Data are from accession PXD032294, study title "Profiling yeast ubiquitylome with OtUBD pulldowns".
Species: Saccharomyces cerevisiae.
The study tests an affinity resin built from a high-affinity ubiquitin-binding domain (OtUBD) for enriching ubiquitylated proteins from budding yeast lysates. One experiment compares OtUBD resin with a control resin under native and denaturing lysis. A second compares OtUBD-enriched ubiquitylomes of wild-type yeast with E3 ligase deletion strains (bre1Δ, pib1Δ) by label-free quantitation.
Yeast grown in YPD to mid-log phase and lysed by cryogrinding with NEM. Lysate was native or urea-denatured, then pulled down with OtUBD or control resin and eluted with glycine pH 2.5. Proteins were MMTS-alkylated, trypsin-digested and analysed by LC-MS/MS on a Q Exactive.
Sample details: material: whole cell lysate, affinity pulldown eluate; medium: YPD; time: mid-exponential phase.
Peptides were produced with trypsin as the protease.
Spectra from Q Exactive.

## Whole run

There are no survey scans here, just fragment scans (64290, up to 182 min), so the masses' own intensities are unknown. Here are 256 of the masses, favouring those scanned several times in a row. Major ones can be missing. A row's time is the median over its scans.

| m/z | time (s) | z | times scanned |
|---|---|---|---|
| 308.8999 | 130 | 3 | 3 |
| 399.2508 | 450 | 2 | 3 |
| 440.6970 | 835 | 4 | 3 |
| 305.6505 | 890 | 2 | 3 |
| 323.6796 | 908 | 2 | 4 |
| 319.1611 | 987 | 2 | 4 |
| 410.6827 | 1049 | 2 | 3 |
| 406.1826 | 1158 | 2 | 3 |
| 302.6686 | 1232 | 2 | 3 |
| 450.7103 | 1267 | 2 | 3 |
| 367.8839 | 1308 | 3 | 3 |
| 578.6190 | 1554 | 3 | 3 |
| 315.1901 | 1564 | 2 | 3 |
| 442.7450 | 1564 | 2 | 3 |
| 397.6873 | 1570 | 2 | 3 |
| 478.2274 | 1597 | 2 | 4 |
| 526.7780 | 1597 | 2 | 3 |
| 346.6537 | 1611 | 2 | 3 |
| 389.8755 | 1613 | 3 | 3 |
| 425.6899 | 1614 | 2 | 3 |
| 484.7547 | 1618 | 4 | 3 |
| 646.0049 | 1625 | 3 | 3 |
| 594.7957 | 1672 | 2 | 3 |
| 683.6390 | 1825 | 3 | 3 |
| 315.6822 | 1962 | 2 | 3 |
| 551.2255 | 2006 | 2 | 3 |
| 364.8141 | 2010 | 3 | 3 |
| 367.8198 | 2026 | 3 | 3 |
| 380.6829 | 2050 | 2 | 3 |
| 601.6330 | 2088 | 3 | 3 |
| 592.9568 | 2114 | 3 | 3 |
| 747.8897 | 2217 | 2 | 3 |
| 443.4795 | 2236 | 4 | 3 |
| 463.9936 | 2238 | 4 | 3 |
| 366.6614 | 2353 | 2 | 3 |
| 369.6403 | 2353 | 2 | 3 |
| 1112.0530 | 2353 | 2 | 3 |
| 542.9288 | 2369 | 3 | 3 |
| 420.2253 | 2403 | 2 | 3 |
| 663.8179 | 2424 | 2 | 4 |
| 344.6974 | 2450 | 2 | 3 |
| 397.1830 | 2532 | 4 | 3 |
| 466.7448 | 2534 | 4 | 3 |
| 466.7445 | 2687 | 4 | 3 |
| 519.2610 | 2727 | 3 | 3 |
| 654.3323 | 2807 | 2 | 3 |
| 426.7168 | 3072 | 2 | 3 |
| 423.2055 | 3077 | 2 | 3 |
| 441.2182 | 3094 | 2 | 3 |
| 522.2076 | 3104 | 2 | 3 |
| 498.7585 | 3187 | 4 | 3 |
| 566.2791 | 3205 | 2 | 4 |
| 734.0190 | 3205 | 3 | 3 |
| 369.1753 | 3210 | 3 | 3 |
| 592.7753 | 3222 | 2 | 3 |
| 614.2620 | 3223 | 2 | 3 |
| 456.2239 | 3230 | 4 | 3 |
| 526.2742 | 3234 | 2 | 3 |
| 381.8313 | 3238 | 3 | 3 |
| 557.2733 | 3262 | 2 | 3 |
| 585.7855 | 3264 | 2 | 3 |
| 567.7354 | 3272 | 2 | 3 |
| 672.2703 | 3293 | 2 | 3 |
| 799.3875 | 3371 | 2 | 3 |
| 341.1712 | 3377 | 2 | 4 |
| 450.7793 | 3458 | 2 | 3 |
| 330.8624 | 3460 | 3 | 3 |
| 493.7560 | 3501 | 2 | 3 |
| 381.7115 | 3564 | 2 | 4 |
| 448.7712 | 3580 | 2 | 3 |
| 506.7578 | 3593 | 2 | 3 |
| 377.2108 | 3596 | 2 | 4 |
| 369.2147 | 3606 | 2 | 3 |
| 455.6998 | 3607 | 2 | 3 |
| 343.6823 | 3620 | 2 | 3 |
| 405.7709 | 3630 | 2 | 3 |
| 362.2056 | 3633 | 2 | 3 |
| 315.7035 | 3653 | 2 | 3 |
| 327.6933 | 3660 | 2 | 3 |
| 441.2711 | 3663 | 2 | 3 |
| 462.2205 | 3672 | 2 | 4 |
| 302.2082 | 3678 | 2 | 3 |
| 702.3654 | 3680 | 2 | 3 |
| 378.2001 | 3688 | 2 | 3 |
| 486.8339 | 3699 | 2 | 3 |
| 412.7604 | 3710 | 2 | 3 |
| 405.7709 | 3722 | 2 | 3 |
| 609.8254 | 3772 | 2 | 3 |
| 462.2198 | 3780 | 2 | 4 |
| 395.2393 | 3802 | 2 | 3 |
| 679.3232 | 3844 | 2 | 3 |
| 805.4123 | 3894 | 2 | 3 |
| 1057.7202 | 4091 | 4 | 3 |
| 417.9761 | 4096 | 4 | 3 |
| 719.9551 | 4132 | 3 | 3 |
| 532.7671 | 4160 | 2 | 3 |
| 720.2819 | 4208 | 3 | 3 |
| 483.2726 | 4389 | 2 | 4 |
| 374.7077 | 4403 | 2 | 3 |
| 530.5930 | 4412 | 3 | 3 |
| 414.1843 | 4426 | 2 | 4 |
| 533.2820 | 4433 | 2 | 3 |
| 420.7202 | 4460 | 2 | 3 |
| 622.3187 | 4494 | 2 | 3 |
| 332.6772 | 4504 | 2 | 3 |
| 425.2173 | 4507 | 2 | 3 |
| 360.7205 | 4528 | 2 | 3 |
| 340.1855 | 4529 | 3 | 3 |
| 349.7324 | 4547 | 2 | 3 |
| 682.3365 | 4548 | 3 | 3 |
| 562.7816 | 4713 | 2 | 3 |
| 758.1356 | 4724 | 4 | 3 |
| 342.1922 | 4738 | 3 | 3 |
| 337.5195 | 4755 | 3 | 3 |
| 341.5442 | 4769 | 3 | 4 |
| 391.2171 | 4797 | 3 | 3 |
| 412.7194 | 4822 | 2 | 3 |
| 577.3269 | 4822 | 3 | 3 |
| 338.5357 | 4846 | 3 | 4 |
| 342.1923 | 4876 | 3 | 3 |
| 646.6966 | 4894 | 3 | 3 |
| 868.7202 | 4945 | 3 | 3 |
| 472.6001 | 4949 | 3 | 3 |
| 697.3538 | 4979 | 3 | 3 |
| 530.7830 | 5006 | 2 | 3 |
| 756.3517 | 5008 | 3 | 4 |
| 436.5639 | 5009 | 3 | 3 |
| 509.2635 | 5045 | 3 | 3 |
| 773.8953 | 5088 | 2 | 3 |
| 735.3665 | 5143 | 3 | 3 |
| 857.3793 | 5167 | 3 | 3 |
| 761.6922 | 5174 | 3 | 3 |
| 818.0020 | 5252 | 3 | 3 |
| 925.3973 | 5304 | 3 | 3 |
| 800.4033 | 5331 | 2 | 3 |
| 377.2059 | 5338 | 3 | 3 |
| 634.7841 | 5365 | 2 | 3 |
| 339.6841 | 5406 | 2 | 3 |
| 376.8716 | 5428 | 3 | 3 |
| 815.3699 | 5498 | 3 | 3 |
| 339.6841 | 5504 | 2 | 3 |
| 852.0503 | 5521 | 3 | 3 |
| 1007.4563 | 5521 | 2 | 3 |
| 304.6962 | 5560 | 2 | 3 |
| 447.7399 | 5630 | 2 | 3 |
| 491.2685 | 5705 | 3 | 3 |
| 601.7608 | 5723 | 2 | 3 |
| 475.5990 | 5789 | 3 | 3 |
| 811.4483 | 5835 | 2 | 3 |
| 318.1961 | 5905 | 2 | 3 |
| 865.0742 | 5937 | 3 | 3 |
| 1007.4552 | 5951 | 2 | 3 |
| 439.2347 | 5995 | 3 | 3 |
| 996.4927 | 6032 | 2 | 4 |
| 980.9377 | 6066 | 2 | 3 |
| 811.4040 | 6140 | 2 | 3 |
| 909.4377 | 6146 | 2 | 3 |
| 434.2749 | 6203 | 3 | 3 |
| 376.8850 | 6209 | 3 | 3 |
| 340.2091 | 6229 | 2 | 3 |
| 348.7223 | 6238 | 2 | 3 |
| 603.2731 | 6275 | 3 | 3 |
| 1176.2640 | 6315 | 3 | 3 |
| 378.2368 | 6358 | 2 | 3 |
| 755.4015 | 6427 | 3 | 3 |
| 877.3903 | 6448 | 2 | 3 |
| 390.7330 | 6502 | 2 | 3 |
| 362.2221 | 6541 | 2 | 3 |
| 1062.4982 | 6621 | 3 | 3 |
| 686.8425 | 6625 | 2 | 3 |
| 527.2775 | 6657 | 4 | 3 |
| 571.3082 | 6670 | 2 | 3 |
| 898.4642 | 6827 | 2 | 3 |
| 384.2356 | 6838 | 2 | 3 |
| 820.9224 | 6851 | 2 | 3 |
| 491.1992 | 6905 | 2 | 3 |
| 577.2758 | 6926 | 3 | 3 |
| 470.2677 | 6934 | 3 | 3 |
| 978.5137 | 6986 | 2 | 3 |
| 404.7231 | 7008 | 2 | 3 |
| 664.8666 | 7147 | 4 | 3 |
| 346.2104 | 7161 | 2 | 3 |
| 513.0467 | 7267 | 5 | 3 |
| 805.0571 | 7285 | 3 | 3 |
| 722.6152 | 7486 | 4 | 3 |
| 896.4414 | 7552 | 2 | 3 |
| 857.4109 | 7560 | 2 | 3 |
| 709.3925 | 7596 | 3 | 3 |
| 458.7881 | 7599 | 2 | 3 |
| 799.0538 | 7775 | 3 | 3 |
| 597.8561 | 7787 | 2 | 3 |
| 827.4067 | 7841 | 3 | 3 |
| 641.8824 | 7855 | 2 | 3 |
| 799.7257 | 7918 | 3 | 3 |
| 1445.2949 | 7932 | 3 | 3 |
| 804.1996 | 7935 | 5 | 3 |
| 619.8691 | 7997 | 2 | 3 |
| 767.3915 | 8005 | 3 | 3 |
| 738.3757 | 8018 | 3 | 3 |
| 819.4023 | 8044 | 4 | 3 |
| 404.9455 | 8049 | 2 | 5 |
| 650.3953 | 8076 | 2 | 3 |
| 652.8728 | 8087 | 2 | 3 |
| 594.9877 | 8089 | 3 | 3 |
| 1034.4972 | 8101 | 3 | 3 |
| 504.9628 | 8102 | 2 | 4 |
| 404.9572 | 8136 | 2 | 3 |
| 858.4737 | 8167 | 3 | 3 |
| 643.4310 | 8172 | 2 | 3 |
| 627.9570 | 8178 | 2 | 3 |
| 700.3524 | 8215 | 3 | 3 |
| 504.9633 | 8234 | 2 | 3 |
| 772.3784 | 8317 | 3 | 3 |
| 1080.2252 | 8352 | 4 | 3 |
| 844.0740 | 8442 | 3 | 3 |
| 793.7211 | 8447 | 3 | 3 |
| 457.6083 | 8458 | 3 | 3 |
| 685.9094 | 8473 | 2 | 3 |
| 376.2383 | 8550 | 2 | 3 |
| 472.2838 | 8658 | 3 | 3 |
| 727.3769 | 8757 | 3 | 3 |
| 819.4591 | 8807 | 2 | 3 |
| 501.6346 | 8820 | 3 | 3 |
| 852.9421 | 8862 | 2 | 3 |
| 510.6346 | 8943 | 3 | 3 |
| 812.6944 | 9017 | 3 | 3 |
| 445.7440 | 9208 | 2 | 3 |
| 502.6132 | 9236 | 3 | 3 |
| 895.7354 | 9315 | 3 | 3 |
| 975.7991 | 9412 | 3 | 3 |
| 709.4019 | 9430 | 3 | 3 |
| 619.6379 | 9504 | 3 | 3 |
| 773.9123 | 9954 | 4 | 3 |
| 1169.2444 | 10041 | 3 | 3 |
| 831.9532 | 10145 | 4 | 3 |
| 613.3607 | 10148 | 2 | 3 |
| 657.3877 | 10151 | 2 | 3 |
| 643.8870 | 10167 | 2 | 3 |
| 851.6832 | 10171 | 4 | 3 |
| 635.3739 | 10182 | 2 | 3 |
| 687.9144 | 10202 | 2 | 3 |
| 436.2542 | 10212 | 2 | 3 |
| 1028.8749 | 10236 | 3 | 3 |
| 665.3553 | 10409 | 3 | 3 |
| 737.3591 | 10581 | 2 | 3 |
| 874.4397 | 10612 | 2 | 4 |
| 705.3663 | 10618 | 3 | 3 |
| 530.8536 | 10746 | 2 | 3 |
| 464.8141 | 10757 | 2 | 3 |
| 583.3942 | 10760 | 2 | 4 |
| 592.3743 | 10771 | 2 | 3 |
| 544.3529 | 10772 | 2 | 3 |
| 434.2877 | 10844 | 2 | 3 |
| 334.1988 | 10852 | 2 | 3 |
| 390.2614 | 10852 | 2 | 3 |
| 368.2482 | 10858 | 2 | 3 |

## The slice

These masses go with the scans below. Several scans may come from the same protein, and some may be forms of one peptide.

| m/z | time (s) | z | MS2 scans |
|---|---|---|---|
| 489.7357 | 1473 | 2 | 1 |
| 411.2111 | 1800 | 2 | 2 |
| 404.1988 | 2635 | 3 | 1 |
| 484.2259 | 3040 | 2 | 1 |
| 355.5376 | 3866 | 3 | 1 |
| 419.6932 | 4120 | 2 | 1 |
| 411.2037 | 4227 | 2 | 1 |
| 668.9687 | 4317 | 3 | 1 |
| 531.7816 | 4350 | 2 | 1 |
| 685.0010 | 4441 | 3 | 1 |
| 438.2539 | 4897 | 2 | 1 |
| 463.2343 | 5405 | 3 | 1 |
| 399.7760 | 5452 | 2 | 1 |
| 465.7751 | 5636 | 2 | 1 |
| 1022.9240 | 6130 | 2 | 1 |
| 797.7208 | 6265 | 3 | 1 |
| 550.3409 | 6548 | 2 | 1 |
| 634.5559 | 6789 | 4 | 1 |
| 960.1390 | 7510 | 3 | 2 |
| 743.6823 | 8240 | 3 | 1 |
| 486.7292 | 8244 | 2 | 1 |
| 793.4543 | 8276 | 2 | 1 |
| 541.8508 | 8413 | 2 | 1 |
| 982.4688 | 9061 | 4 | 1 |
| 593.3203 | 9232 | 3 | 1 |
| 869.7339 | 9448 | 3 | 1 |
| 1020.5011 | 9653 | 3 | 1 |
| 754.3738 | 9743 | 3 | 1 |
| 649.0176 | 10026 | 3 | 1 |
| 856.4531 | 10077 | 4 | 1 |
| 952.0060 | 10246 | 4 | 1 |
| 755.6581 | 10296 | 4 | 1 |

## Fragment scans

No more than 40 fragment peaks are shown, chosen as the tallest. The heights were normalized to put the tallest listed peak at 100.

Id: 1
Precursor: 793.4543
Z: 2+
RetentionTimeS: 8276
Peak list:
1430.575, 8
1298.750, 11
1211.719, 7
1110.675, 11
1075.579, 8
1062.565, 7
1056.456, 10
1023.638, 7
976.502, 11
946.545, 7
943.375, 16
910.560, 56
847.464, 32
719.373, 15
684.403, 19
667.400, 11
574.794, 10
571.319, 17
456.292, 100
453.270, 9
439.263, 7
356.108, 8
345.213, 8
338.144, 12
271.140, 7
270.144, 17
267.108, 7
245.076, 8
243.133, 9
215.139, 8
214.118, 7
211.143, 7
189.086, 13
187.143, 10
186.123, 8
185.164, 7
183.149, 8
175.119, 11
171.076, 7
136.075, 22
Proposed sequence: STVSTSIPILEITPK
Estimated probability: 99%
Source protein: Protein DSE1 (DSE1, P40077)
Identified fragments: 171.076 b2-H2O, 189.086 b2, 270.144 b3-H2O, 345.213 y3, 453.270 PILE internal, 667.400 PILEIT internal, 910.560 y8, 1023.638 y9, 1110.675 y10, 1211.719 y11, 1298.750 y12

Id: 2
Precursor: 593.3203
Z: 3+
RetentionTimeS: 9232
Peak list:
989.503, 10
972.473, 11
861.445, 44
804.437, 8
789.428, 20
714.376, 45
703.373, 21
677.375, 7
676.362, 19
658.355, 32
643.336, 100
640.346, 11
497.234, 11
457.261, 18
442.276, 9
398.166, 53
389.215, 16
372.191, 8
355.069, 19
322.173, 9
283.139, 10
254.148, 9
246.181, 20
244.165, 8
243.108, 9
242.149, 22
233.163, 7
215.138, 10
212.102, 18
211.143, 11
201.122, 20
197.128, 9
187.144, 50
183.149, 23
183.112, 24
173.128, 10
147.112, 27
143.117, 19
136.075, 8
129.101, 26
Proposed sequence: QLFSSLIQFAPNADVK
Estimated probability: 99%
Source protein: NADPH--cytochrome P450 reductase (NCP1, P16603)
Identified fragments: 129.101 y1-H2O, 147.112 y1, 173.128 SL-CO internal, 183.112 SL-H2O internal, 201.122 SL internal, 212.102 PN internal, 242.149 b2, 246.181 y2, 283.139 APN internal, 322.173 y6²⁺, 372.191 b3-NH3, 389.215 b3, 398.166 PNAD internal, 497.234 PNADV internal, 643.336 y6, 658.355 b6-H2O, 676.362 b6, 714.376 y7, 861.445 y8, 972.473 y9-NH3, 989.503 y9

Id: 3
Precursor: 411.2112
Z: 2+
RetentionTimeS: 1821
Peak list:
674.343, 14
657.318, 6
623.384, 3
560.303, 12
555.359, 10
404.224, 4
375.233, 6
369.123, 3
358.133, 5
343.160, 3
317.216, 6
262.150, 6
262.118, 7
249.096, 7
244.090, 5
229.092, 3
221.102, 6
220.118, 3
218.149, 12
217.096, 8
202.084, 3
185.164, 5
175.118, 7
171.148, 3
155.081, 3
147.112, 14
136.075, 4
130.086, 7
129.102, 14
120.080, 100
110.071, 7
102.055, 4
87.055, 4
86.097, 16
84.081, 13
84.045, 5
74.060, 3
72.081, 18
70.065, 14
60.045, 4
Proposed sequence: FNNEVAK
Estimated probability: 99%
Source protein: Uncharacterized protein YKL063C (YKL063C, P35725)
Identified fragments: 72.081 imm(V), 84.045 imm(E-H2O), 84.081 imm(K-NH3), 87.055 imm(N), 102.055 imm(E), 120.080 imm(F), 129.102 y1-H2O, 130.086 y1-NH3, 147.112 y1, 218.149 y2, 229.092 NN internal, 244.090 NE internal, 262.118 b2, 317.216 y3, 343.160 NEV internal, 358.133 NNE internal, 560.303 y5, 657.318 y6-NH3, 674.343 y6

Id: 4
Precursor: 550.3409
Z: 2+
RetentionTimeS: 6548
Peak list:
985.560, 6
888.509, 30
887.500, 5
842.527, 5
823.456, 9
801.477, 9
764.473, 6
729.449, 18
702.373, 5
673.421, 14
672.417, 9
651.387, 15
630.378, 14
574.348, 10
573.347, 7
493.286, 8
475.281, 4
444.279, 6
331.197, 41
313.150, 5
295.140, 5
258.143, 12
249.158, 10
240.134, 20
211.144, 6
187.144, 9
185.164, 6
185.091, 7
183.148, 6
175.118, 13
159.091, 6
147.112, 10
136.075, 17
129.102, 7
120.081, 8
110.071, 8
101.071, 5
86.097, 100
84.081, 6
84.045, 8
Proposed sequence: GSILVSVIPSK
Estimated probability: 99%
Source protein: Elongator complex protein 1 (IKI3, Q06706)
Identified fragments: 84.081 imm(K-NH3), 86.097 imm(L/I), 129.102 y1-H2O, 147.112 y1, 183.148 IP-CO internal, 185.091 PS internal, 211.144 IP internal, 240.134 b3-H2O, 258.143 b3, 331.197 y3, 444.279 y4, 630.378 y6, 729.449 y7, 842.527 y8

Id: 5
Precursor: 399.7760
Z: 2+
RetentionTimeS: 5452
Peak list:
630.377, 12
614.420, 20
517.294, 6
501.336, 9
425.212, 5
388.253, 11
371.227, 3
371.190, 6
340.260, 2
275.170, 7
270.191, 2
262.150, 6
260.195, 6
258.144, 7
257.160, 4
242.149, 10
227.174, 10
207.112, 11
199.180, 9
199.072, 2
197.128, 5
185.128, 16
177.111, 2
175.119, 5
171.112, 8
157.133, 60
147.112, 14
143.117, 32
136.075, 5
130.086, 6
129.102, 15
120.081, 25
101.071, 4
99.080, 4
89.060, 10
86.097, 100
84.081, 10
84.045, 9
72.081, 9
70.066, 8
Proposed sequence: AILLLQK
Estimated probability: 99%
Source protein: Recyclin-1 (RCY1, P39531)
Identified fragments: 84.045 imm(Q-NH3), 84.081 imm(K-NH3), 86.097 imm(L/I), 101.071 imm(Q), 129.102 y1-H2O, 130.086 y1-NH3, 147.112 y1, 157.133 a2, 185.128 b2, 199.180 IL-CO internal, 227.174 IL internal, 242.149 LQ internal, 257.160 y2-H2O, 258.144 y2-NH3, 275.170 y2, 340.260 ILL internal, 371.227 y3-NH3, 388.253 y3, 501.336 y4, 614.420 y5

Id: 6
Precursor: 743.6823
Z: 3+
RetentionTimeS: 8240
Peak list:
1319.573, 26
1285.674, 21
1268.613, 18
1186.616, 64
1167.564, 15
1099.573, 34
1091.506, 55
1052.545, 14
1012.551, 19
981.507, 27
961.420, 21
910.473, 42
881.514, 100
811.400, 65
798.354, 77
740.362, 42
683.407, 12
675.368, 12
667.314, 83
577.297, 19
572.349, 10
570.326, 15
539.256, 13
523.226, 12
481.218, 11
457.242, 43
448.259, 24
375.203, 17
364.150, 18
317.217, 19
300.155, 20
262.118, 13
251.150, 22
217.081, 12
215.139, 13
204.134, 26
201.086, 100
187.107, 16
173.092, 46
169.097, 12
Proposed sequence: HLSSNQMYTDAAVAYEMLGK
Estimated probability: 99%
Source protein: Elongator complex protein 1 (IKI3, Q06706)
Identified fragments: 187.107 y2-NH3, 204.134 y2, 217.081 TD internal, 251.150 b2, 317.217 y3, 364.150 AYE internal, 448.259 y4, 481.218 b8²⁺, 523.226 b9-NH3²⁺, 539.256 b5, 577.297 y5, 667.314 b6, 740.362 y6, 798.354 b7, 811.400 y7, 910.473 y8, 961.420 b8, 981.507 y9, 1052.545 y10, 1167.564 y11, 1268.613 y12, 1319.573 b12

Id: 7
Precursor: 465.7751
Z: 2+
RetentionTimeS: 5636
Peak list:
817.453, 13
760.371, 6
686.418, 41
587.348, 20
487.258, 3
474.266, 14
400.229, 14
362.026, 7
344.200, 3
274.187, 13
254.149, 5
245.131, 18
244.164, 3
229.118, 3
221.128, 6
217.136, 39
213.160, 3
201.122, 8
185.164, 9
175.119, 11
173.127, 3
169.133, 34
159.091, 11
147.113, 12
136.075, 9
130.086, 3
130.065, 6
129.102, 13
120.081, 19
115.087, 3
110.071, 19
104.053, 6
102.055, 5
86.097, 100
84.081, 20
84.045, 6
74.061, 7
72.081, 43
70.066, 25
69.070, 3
Proposed sequence: IMVLAEVR
Estimated probability: 99%
Source protein: Elongator complex protein 1 (IKI3, Q06706)
Identified fragments: 72.081 imm(V), 84.045 imm(E-H2O), 86.097 imm(L/I), 102.055 imm(E), 104.053 imm(M), 175.119 y1, 185.164 VL-CO internal, 201.122 EV-CO internal, 213.160 VL internal, 217.136 a2, 229.118 EV internal, 245.131 b2, 274.187 y2, 344.200 b3, 400.229 y7-H2O²⁺, 474.266 y4, 587.348 y5, 686.418 y6, 817.453 y7

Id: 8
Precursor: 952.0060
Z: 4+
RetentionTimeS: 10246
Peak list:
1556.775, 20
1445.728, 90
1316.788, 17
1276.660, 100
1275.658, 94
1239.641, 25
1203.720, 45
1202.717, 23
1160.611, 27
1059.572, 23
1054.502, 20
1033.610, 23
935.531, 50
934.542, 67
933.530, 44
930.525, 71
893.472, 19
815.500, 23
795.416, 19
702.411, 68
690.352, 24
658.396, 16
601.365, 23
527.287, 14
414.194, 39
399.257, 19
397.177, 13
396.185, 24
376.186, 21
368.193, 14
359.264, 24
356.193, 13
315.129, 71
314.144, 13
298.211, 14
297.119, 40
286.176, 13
Proposed sequence: ENAVLYKPTFLANQITLALMQGLDTEDLTNQLVK
Estimated probability: 90%
Source protein: Coatomer subunit epsilon (SEC28, P40509)
Identified fragments: 286.176 TLA internal, 297.119 b3-H2O, 298.211 LAL internal, 314.144 ANQ internal, 315.129 b3, 356.193 NQI internal, 359.264 y3, 396.185 b4-H2O, 397.177 b4-NH3, 399.257 ITLA internal, 414.194 b4, 527.287 b5, 601.365 y5, 690.352 b6, 702.411 y6, 795.416 b14²⁺, 815.500 y7, 893.472 b16-H2O²⁺, 930.525 y8, 1059.572 y9, 1160.611 y10, 1275.658 y11, 1276.660 y11 isotope, 1445.728 y13, 1556.775 y14-NH3

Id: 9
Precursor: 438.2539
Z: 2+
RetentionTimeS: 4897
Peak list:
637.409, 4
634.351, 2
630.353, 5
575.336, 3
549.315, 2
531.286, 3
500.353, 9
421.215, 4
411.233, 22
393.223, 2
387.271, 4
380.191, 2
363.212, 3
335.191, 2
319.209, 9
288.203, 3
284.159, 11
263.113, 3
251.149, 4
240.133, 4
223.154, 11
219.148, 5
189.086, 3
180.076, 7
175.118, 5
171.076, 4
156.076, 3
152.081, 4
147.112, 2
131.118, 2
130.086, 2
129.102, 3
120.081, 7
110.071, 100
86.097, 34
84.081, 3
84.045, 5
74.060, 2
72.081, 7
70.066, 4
Proposed sequence: IQLWTSK
Estimated probability: 90%
Source protein: Elongator complex protein 1 (IKI3, Q06706)
Identified fragments: 74.060 imm(T), 84.045 imm(Q-NH3), 84.081 imm(K-NH3), 86.097 imm(L/I), 129.102 y1-H2O, 130.086 y1-NH3, 147.112 y1, 335.191 y3, 634.351 y5

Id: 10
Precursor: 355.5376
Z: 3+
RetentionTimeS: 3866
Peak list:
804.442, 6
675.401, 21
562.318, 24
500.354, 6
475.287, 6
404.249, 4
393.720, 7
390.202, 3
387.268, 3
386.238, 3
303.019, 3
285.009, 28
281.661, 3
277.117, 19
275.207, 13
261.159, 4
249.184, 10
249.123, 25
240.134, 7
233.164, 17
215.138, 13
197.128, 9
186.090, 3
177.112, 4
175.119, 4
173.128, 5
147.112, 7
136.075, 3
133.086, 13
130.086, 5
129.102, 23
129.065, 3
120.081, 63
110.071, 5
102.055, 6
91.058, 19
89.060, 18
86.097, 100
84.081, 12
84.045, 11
Proposed sequence: LFEISAEKK
Estimated probability: 99%
Source protein: Protein DSE1 (DSE1, P40077)
Identified fragments: 84.045 imm(E-H2O), 84.081 imm(K-NH3), 86.097 imm(L/I), 102.055 imm(E), 120.081 imm(F), 129.102 y1-H2O, 130.086 y1-NH3, 147.112 y1, 233.164 a2, 249.123 FE-CO internal, 261.159 b2, 275.207 y2, 277.117 FE internal, 281.661 y5²⁺, 386.238 y3-H2O, 390.202 b3, 393.720 y7-H2O²⁺, 404.249 y3, 475.287 y4, 562.318 y5, 675.401 y6, 804.442 y7

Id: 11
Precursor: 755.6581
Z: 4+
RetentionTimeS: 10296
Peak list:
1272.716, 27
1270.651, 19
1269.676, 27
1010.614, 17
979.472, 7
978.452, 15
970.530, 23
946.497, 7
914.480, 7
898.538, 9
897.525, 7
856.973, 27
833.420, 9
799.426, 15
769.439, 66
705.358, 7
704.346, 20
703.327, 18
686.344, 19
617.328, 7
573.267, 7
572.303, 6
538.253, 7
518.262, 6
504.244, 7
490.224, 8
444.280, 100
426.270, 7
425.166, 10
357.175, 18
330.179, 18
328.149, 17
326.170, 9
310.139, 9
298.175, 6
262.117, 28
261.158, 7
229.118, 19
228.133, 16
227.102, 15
Proposed sequence: VEQFLSIFNLDPETIFDLKPLDPTVK as its M+1 isotope
Estimated probability: 90%
Source protein: NADPH--cytochrome P450 reductase (NCP1, P16603)
Identified fragments: 227.102 PE internal, 228.133 NL internal, 229.118 b2, 261.158 FL internal, 262.117 FN internal, 298.175 PTV internal, 310.139 PET-H2O internal, 326.170 LDP internal, 328.149 PET internal, 357.175 b3, 426.270 y4-H2O, 444.280 y4, 490.224 FNLD internal, 504.244 b4, 518.262 EQFL internal, 617.328 b5, 686.344 b6-H2O, 703.327 PETIFD internal, 704.346 b6, 769.439 y7, 799.426 b7-H2O, 856.973 y15²⁺, 897.525 y8, 914.480 y16²⁺, 946.497 b8-H2O, 1010.614 y9, 1272.716 y11

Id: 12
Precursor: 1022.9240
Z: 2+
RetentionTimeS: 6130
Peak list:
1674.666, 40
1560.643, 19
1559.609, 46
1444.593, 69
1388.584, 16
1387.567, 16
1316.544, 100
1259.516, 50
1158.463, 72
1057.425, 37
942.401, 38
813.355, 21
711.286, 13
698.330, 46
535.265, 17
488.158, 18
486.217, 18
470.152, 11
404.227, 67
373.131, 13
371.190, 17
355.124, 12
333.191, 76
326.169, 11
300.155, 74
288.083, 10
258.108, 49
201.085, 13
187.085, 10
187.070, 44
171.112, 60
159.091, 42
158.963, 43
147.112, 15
Proposed sequence: LGEADDGAGTTDEDYMAWK
Estimated probability: 99%
Source protein: NADPH--cytochrome P450 reductase (NCP1, P16603)
Identified fragments: 147.112 y1, 159.091 imm(W), 171.112 b2, 187.070 GE internal, 201.085 EA internal, 258.108 GEA internal, 288.083 DDG internal, 300.155 b3, 333.191 y2, 371.190 b4, 373.131 GEAD internal, 404.227 y3, 486.217 b5, 535.265 y4, 698.330 y5, 711.286 b8-H2O, 813.355 y6, 942.401 y7, 1057.425 y8, 1158.463 y9, 1259.516 y10, 1316.544 y11, 1387.567 y12, 1444.593 y13, 1559.609 y14, 1674.666 y15

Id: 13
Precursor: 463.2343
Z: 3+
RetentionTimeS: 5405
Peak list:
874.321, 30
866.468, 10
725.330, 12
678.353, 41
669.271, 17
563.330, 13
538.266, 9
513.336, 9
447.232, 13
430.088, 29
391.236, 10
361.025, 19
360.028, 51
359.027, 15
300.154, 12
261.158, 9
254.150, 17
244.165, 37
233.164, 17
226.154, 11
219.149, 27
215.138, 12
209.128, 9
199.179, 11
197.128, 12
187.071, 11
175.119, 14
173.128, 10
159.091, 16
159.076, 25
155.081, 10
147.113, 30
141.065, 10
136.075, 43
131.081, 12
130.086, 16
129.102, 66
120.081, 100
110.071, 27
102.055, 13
Proposed sequence: GKHPSIVC(+45.99)EFPK
Estimated probability: 90%
Source protein: Elongator complex protein 1 (IKI3, Q06706)
Identified fragments: 102.055 imm(E), 110.071 imm(H), 120.081 imm(F), 129.102 y1-H2O, 130.086 y1-NH3, 147.113 y1, 226.154 y2-H2O, 244.165 y2, 391.236 y3, 669.271 y5

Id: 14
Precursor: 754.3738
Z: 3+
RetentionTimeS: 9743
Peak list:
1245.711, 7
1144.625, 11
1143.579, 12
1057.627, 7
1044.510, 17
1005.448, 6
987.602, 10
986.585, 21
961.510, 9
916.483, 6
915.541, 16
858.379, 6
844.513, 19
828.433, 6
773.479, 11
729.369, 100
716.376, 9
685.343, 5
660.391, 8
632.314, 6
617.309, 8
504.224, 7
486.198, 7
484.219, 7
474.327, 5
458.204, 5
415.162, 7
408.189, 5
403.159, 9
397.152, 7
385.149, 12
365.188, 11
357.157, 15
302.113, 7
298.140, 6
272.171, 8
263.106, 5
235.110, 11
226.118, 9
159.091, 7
Proposed sequence: WDTVPMQFLVESVPQMTPR
Estimated probability: 99%
Source protein: NADPH--cytochrome P450 reductase (NCP1, P16603)
Identified fragments: 159.091 imm(W), 226.118 PQ internal, 272.171 y2, 302.113 b2, 357.157 PMQ internal, 365.188 y6²⁺, 385.149 b3-H2O, 403.159 b3, 458.204 PQMT internal, 484.219 b4-H2O, 504.224 PMQF internal, 617.309 PMQFL internal, 632.314 y5, 716.376 PMQFLV internal, 729.369 y6, 828.433 y7, 858.379 b7, 1005.448 b8, 1044.510 y9, 1143.579 y10

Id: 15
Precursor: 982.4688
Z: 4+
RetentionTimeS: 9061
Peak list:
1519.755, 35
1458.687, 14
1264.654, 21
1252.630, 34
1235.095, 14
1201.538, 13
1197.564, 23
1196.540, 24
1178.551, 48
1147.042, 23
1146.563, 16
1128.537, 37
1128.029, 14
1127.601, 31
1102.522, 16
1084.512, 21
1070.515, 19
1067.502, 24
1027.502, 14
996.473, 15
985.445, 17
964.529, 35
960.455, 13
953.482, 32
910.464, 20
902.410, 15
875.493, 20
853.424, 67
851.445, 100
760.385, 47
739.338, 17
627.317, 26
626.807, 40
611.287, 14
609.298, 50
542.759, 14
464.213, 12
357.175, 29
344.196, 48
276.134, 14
Proposed sequence: FTSQFQYTVLNEITDSM(+15.99)SLGEPSAHYLPSHQLNR
Estimated probability: 90%
Source protein: NADPH--cytochrome P450 reductase (NCP1, P16603)
Identified fragments: 276.134 QF internal, 357.175 LNE internal, 464.213 b4, 611.287 b5, 739.338 b6, 760.385 y13²⁺, 851.445 y7, 853.424 y15²⁺, 902.410 b7, 953.482 y17²⁺, 964.529 y8, 985.445 b8-H2O, 1070.515 y19²⁺, 1084.512 b9-H2O, 1102.522 b9, 1127.601 y9, 1128.029 y20²⁺, 1178.551 y21²⁺, 1235.095 y22²⁺, 1264.654 y10, 1458.687 b12

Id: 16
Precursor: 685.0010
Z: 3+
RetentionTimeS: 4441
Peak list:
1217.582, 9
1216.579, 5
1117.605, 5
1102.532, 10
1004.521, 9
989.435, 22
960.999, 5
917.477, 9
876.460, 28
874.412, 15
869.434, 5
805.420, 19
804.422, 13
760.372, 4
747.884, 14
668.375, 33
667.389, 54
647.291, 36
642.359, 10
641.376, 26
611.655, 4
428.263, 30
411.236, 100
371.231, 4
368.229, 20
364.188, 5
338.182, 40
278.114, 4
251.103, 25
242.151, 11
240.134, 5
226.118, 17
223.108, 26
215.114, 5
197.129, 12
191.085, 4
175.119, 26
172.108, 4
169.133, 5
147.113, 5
Proposed sequence: LKETSNYNIDNLGHDYR as its M+1 isotope
Estimated probability: 98%
Source protein: GPI ethanolamine phosphate transferase 3 (GPI13, Q07830)
Identified fragments: 175.119 y1, 338.182 y2, 371.231 b3, 647.291 y5, 760.372 y6, 874.412 y7, 989.435 y8, 1102.532 y9, 1216.579 y10, 1217.582 y10 isotope

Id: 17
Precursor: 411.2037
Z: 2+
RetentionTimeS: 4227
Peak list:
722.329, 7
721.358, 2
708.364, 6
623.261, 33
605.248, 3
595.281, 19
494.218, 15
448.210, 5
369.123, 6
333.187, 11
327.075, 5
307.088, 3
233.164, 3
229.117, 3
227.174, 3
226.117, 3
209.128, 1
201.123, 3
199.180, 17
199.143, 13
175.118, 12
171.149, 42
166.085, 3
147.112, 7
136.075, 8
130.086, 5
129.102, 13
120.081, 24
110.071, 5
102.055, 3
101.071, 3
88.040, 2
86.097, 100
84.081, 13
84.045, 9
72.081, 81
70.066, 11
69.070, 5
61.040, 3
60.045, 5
Proposed sequence: VVEGLC(+45.99)R
Estimated probability: 99%
Source protein: Elongator complex protein 1 (IKI3, Q06706)
Identified fragments: 72.081 imm(V), 84.045 imm(E-H2O), 86.097 imm(L/I), 102.055 imm(E), 171.149 a2, 175.118 y1, 199.143 b2, 201.123 VE-CO internal, 229.117 VE internal, 307.088 y2-NH3, 494.218 y4, 605.248 y5-H2O, 623.261 y5, 722.329 y6
Probably mixed in: ILFDSAR, 2+, precursor 411.23. Ions: 227.174 b2, 333.187 y3, 448.210 y4, 595.281 y5, 708.364 y6

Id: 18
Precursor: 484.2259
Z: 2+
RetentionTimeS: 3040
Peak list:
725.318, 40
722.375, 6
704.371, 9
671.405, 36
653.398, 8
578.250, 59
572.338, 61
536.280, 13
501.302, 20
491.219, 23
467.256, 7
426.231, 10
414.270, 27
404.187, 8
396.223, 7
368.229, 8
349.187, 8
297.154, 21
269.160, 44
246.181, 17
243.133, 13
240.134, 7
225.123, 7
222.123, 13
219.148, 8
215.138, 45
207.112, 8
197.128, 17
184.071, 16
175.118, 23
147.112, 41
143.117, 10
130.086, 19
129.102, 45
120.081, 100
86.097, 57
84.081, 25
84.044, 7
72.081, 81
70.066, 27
Proposed sequence: ELFSSNDR
Estimated probability: 99%
Source protein: NADPH--cytochrome P450 reductase (NCP1, P16603)
Identified fragments: 84.044 imm(E-H2O), 86.097 imm(L/I), 120.081 imm(F), 175.118 y1, 215.138 a2, 225.123 b2-H2O, 243.133 b2, 404.187 y3, 491.219 y4, 578.250 y5, 725.318 y6

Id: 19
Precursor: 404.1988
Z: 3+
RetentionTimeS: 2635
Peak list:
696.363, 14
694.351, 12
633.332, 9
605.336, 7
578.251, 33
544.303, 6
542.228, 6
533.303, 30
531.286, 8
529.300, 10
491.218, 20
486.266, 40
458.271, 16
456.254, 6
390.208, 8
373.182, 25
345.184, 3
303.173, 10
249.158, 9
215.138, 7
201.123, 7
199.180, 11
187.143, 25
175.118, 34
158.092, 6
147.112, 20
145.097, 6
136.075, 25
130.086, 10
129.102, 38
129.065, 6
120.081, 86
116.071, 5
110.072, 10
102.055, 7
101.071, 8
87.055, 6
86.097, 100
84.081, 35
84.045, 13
Against scan 18, this peptide measures about 243.14 Da heavier. The peaks in common include scan 18's y1, y4 and y5. Shifted by that mass: that scan's b2 to 486.266 (b4 here).
Proposed sequence: SRELFSSNDR
Estimated probability: 99%
Source protein: NADPH--cytochrome P450 reductase (NCP1, P16603)
Identified fragments: 84.045 imm(E-H2O), 86.097 imm(L/I), 87.055 imm(N), 102.055 imm(E), 120.081 imm(F), 158.092 y1-NH3, 175.118 y1, 345.184 a3, 373.182 b3, 458.271 a4, 486.266 b4, 491.218 y4, 578.251 y5, 605.336 a5, 633.332 b5

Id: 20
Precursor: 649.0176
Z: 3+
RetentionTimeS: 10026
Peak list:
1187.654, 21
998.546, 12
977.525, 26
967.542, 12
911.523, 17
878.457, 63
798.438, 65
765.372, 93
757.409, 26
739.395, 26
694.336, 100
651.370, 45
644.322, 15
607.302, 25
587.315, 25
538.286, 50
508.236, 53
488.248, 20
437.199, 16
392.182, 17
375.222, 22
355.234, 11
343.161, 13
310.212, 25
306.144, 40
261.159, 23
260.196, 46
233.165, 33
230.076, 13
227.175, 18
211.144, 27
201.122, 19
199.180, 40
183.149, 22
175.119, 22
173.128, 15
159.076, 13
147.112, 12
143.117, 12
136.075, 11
Proposed sequence: TGFVSLLNDSLFIYDLK
Estimated probability: 99%
Source protein: Protein DSE1 (DSE1, P40077)
Identified fragments: 136.075 imm(Y), 147.112 y1, 159.076 b2, 260.196 y2, 306.144 b3, 343.161 LND internal, 375.222 y3, 392.182 IYD internal, 538.286 y4, 587.315 b6-H2O, 651.370 y5, 798.438 y6, 911.523 y7, 998.546 y8

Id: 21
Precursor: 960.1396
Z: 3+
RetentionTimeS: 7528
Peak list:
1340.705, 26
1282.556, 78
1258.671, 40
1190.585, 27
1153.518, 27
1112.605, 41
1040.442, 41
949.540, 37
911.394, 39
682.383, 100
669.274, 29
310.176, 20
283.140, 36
Proposed sequence: KLSAPGQPGLYIDQQELELEEDDYK
Estimated probability: 90%
Source protein: Transposon Ty1-JR2 Gag-Pol polyprotein (TY1B-JR2, P47100) (or a close relative)
Identified fragments: 283.140 PGQ internal, 310.176 y2, 669.274 y5, 682.383 b7, 911.394 y7, 949.540 b10, 1040.442 y8, 1112.605 b11, 1153.518 y9, 1282.556 y10, 1340.705 b13

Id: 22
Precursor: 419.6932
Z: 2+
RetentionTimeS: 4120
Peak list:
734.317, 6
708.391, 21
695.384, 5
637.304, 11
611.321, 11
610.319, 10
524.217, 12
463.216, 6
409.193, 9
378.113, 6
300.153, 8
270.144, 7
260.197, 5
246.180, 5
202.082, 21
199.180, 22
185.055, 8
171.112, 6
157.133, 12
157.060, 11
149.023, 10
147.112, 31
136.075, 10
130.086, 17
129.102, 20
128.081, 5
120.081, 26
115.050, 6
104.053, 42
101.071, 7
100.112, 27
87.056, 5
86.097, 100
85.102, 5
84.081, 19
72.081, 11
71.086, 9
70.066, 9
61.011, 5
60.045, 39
Proposed sequence: SNLDC(+45.99)IK
Estimated probability: 99%
Source protein: Protein DSE1 (DSE1, P40077)
Identified fragments: 60.045 a1, 84.081 imm(K-NH3), 86.097 imm(L/I), 87.056 imm(N), 129.102 y1-H2O, 130.086 y1-NH3, 147.112 y1, 185.055 b2-NH3, 202.082 b2, 260.197 y2, 378.113 LDC(+45.99) internal, 409.193 y3, 524.217 y4, 637.304 y5, 734.317 y6-NH3

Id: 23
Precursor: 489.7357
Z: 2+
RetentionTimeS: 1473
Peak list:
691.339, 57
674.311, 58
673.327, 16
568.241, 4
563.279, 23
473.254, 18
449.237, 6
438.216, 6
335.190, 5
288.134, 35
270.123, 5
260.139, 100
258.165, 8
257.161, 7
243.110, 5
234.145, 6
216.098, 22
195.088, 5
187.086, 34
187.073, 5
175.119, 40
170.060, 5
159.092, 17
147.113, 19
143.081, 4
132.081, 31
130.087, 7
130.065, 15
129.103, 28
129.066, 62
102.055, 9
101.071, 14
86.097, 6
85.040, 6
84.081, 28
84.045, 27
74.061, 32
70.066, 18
Proposed sequence: TWQNNTSK
Estimated probability: 99%
Source protein: Protein DSE1 (DSE1, P40077)
Identified fragments: 74.061 a1, 84.045 imm(Q-NH3), 84.081 imm(K-NH3), 101.071 imm(Q), 129.103 y1-H2O, 130.087 y1-NH3, 147.113 y1, 159.092 imm(W), 216.098 NT internal, 234.145 y2, 243.110 QN internal, 260.139 a2, 270.123 b2-H2O, 288.134 b2, 335.190 y3, 449.237 y4, 563.279 y5, 673.327 y6-H2O, 674.311 y6-NH3, 691.339 y6

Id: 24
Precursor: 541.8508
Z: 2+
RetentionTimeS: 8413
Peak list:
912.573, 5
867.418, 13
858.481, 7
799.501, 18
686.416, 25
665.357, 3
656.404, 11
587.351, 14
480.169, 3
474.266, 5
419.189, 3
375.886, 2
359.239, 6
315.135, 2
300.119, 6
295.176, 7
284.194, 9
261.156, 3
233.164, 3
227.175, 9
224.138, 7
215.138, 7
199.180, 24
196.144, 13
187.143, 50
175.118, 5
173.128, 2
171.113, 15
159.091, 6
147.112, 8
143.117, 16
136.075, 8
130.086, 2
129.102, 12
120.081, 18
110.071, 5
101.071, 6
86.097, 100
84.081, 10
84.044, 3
Proposed sequence: AVILVIDALR
Estimated probability: 99%
Source protein: GPI ethanolamine phosphate transferase 3 (GPI13, Q07830)
Identified fragments: 86.097 imm(L/I), 143.117 a2, 171.113 b2, 175.118 y1, 199.180 IL-CO internal, 227.175 IL internal, 284.194 b3, 359.239 y3, 474.266 y4, 587.351 y5, 686.416 y6, 799.501 y7, 912.573 y8

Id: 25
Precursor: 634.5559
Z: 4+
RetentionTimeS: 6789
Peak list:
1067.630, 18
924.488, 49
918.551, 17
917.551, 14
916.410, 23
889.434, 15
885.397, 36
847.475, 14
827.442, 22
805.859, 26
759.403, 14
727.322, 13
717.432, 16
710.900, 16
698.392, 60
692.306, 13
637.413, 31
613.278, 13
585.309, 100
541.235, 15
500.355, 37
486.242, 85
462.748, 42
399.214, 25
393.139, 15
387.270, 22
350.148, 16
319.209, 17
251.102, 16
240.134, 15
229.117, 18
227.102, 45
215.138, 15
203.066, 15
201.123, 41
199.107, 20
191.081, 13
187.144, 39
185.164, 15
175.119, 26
Proposed sequence: no confident match

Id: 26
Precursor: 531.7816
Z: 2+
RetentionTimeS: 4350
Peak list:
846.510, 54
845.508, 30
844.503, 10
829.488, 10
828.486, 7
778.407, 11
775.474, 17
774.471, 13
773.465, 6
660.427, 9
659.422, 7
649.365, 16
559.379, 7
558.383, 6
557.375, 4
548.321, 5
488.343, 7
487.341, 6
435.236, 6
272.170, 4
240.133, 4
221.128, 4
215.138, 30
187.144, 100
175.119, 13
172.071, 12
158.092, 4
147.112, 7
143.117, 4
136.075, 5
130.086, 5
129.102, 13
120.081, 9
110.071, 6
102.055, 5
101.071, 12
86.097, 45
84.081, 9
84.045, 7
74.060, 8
Proposed sequence: GNLETIYPR
Estimated probability: 99%
Source protein: Elongator complex protein 1 (IKI3, Q06706)
Identified fragments: 74.060 imm(T), 84.045 imm(E-H2O), 86.097 imm(L/I), 102.055 imm(E), 136.075 imm(Y), 158.092 y1-NH3, 172.071 b2, 175.119 y1, 272.170 y2, 435.236 y3, 548.321 y4, 649.365 y5, 778.407 y6

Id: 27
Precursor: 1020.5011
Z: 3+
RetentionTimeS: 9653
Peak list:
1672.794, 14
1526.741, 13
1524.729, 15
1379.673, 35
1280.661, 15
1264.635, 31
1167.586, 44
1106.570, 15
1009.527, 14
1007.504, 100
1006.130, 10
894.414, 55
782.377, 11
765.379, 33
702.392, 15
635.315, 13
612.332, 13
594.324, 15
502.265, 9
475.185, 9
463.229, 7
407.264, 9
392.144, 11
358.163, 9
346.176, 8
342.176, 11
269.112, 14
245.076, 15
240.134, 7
Proposed sequence: GLTTGSLPTFIDAGSNFDGTVIEEDNFLK as its M+1 isotope
Estimated probability: 90%
Source protein: GPI ethanolamine phosphate transferase 3 (GPI13, Q07830)
Identified fragments: 245.076 ED internal, 346.176 PTF internal, 407.264 y3, 612.332 b7-H2O, 765.379 y6, 894.414 y7, 1007.504 y8, 1106.570 y9, 1264.635 y11, 1379.673 y12, 1526.741 y13

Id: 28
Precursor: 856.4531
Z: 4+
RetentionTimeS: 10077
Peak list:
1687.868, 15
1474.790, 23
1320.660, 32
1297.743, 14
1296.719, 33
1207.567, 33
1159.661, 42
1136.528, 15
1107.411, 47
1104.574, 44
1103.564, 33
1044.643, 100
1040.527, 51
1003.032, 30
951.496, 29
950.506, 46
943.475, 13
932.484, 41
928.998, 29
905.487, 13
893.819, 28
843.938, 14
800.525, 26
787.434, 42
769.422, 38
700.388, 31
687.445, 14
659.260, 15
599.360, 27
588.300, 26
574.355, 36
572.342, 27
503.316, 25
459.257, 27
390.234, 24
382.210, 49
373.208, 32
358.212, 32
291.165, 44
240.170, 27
Proposed sequence: TPIFLQSYPGINSFAVNEFHDPFLLALVGSK as its M+1 isotope
Estimated probability: 80%
Other contenders: TPIFLQSYPGIN(+0.98)SFAVNEFHDPFLLALVGSK (15%)
Source protein: Protein DSE1 (DSE1, P40077)
Identified fragments for the first candidate: 291.165 y3, 358.212 PIF internal, 373.208 y4-NH3, 382.210 PGIN internal, 390.234 y4, 459.257 b4, 503.316 y5, 572.342 b5, 574.355 y6, 687.445 y7, 769.422 b7-H2O, 787.434 b7, 800.525 y8, 843.938 y15²⁺, 928.998 y17²⁺, 932.484 b8-H2O, 950.506 b8, 1044.643 y10, 1104.574 b10, 1159.661 y11, 1296.719 y12

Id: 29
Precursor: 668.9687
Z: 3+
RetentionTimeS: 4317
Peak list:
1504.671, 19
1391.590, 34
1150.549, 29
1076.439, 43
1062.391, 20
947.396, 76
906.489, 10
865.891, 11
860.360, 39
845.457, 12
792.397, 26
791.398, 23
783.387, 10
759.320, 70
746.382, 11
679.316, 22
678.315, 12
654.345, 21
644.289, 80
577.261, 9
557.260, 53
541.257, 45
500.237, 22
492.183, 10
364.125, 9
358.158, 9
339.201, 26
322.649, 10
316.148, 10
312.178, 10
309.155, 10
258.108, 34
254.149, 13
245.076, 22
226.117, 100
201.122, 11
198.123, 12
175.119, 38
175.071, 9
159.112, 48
Proposed sequence: SSTPQISDIESTDSGGMHR
Estimated probability: 99%
Source protein: Transposon Ty1-DR3 Gag-Pol polyprotein (TY1B-DR3, Q99231) (or a close relative)
Identified fragments: 175.071 b2, 175.119 y1, 198.123 PQ-CO internal, 201.122 IS internal, 226.117 PQ internal, 258.108 b3-H2O, 312.178 y2, 316.148 ISD internal, 322.649 y6²⁺, 339.201 PQI internal, 358.158 DIE internal, 500.237 y4, 541.257 PQISD internal, 557.260 y5, 577.261 y16³⁺, 644.289 y6, 654.345 PQISDI internal, 759.320 y7, 860.360 y8, 947.396 y9, 1076.439 y10, 1391.590 y13, 1504.671 y14

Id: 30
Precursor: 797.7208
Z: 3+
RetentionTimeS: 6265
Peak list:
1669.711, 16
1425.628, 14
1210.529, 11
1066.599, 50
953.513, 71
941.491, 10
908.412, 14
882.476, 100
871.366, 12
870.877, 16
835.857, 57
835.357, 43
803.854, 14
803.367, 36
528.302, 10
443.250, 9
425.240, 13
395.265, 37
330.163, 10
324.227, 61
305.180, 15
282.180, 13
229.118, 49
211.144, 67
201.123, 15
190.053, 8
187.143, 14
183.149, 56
Proposed sequence: LDVPLLAPM(+15.99)SQSNTHESSYASK
Estimated probability: 90%
Source protein: Transposon Ty1-DR3 Gag-Pol polyprotein (TY1B-DR3, Q99231) (or a close relative)
Identified fragments: 201.123 a2, 229.118 b2, 282.180 LAP internal, 305.180 y3, 324.227 PLL internal, 395.265 PLLA internal, 425.240 b4, 835.357 y15²⁺, 835.857 y15²⁺ isotope, 870.877 y16²⁺, 908.412 y8, 1210.529 y11, 1425.628 y13, 1669.711 y15

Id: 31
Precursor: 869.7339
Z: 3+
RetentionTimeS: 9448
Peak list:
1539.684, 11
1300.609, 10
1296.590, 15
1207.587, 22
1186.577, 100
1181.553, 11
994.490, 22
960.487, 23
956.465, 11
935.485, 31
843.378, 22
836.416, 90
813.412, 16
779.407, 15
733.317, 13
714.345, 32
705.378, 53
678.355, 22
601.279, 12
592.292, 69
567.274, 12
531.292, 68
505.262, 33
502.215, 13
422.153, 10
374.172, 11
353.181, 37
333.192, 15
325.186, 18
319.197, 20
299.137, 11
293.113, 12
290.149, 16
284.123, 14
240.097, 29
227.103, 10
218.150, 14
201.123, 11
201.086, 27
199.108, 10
Proposed sequence: ETATSNFYYYEELSQTFPTWK as its M+2 isotope
Estimated probability: 90%
Source protein: Coatomer subunit epsilon (SEC28, P40509)
Identified fragments: 284.123 b3-H2O, 333.192 y2, 531.292 y4, 678.355 y5, 733.317 b7-H2O, 779.407 y6, 994.490 y8

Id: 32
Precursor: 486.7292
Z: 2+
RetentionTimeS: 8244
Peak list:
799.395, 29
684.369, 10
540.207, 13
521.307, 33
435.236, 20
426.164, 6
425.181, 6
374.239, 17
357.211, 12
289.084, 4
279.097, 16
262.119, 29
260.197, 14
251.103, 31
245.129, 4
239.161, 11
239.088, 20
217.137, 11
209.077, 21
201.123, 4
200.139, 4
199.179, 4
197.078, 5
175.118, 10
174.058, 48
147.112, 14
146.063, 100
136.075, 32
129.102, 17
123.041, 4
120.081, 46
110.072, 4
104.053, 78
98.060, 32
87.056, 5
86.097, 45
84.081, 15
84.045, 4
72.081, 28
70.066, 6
Proposed sequence: (+42.01)-MDYFNIK
Estimated probability: 99%
Source protein: Coatomer subunit epsilon (SEC28, P40509)
Identified fragments: 84.081 imm(K-NH3), 86.097 imm(L/I), 87.056 imm(N), 104.053 imm(M), 120.081 imm(F), 129.102 y1-H2O, 136.075 imm(Y), 146.063 a1, 147.112 y1, 174.058 b1, 251.103 DY-CO internal, 260.197 y2, 262.119 FN internal, 279.097 DY internal, 289.084 b2, 357.211 y3-NH3, 374.239 y3, 425.181 YFN internal, 426.164 DYF internal, 521.307 y4, 540.207 DYFN internal, 684.369 y5, 799.395 y6

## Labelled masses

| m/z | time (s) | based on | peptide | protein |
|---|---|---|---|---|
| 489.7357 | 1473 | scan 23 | TWQNNTSK | DSE1 |
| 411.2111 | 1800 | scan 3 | FNNEVAK | YKL063C |
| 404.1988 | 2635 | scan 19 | SRELFSSNDR | NCP1 |
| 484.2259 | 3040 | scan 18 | ELFSSNDR | NCP1 |
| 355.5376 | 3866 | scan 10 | LFEISAEKK | DSE1 |
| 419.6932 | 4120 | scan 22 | SNLDC(+45.99)IK | DSE1 |
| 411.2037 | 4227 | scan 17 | VVEGLC(+45.99)R | IKI3 |
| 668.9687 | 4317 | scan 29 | SSTPQISDIESTDSGGMHR | TY1B-DR3 (or a close relative) |
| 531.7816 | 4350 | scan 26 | GNLETIYPR | IKI3 |
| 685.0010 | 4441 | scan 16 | LKETSNYNIDNLGHDYR as its M+1 isotope | GPI13 |
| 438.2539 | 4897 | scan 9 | IQLWTSK | IKI3 |
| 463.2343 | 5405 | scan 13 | GKHPSIVC(+45.99)EFPK | IKI3 |
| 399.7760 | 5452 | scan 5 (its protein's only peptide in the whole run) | AILLLQK | RCY1 (rests on one peptide) |
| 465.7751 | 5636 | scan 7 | IMVLAEVR | IKI3 |
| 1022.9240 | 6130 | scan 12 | LGEADDGAGTTDEDYMAWK | NCP1 |
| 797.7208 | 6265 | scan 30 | LDVPLLAPM(+15.99)SQSNTHESSYASK | TY1B-DR3 (or a close relative) |
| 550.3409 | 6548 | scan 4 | GSILVSVIPSK | IKI3 |
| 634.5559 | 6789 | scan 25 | unknown | - |
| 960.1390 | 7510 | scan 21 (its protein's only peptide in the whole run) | KLSAPGQPGLYIDQQELELEEDDYK | TY1B-JR2 (or a close relative) (rests on one peptide) |
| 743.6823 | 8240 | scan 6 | HLSSNQMYTDAAVAYEMLGK | IKI3 |
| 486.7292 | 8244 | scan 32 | (+42.01)-MDYFNIK | SEC28 |
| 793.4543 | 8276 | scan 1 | STVSTSIPILEITPK | DSE1 |
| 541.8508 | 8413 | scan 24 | AVILVIDALR | GPI13 |
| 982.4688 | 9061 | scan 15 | FTSQFQYTVLNEITDSM(+15.99)SLGEPSAHYLPSHQLNR | NCP1 |
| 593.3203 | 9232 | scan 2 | QLFSSLIQFAPNADVK | NCP1 |
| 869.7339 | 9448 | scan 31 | ETATSNFYYYEELSQTFPTWK as its M+2 isotope | SEC28 |
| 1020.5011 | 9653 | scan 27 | GLTTGSLPTFIDAGSNFDGTVIEEDNFLK as its M+1 isotope | GPI13 |
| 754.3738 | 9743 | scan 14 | WDTVPMQFLVESVPQMTPR | NCP1 |
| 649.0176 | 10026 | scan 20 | TGFVSLLNDSLFIYDLK | DSE1 |
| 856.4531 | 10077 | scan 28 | TPIFLQSYPGINSFAVNEFHDPFLLALVGSK as its M+1 isotope (uncertain) | DSE1 |
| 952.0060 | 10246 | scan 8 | ENAVLYKPTFLANQITLALMQGLDTEDLTNQLVK | SEC28 |
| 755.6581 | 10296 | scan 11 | VEQFLSIFNLDPETIFDLKPLDPTVK as its M+1 isotope | NCP1 |

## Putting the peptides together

- Scans 1, 10, 20, 22, 23 and 28: 6 peptides of Protein DSE1 (DSE1, P40077). These scans cover residues 42-49, 112-120, 198-212 and 225-279 of its 573 residues.
- Scans 2, 11, 12, 14, 15, 18 and 19: 7 peptides of NADPH--cytochrome P450 reductase (NCP1, P16603). These scans cover residues 182-200, 220-253, 276-285, 318-343, 369-384 and 421-439 of its 691 residues.
- Scans 4, 6, 7, 9, 13, 17 and 26: 7 peptides of Elongator complex protein 1 (IKI3, Q06706). These scans cover residues 377-383, 509-520, 714-724, 734-750, 1031-1050 and 1276-1282 of its 1349 residues.
- Scans 8, 31 and 32: 3 peptides of Coatomer subunit epsilon (SEC28, P40509). These scans cover residues 1-7, 178-198 and 234-267 of its 296 residues.
- Scans 16, 24 and 27: 3 peptides of GPI ethanolamine phosphate transferase 3 (GPI13, Q07830). These scans cover residues 83-92, 148-176 and 323-339 of its 1017 residues.
- Scans 29 and 30: 2 peptides of Transposon Ty1-DR3 Gag-Pol polyprotein (TY1B-DR3, Q99231). These scans cover residues 1004-1044 of its 1755 residues. Each could also come from a close relative.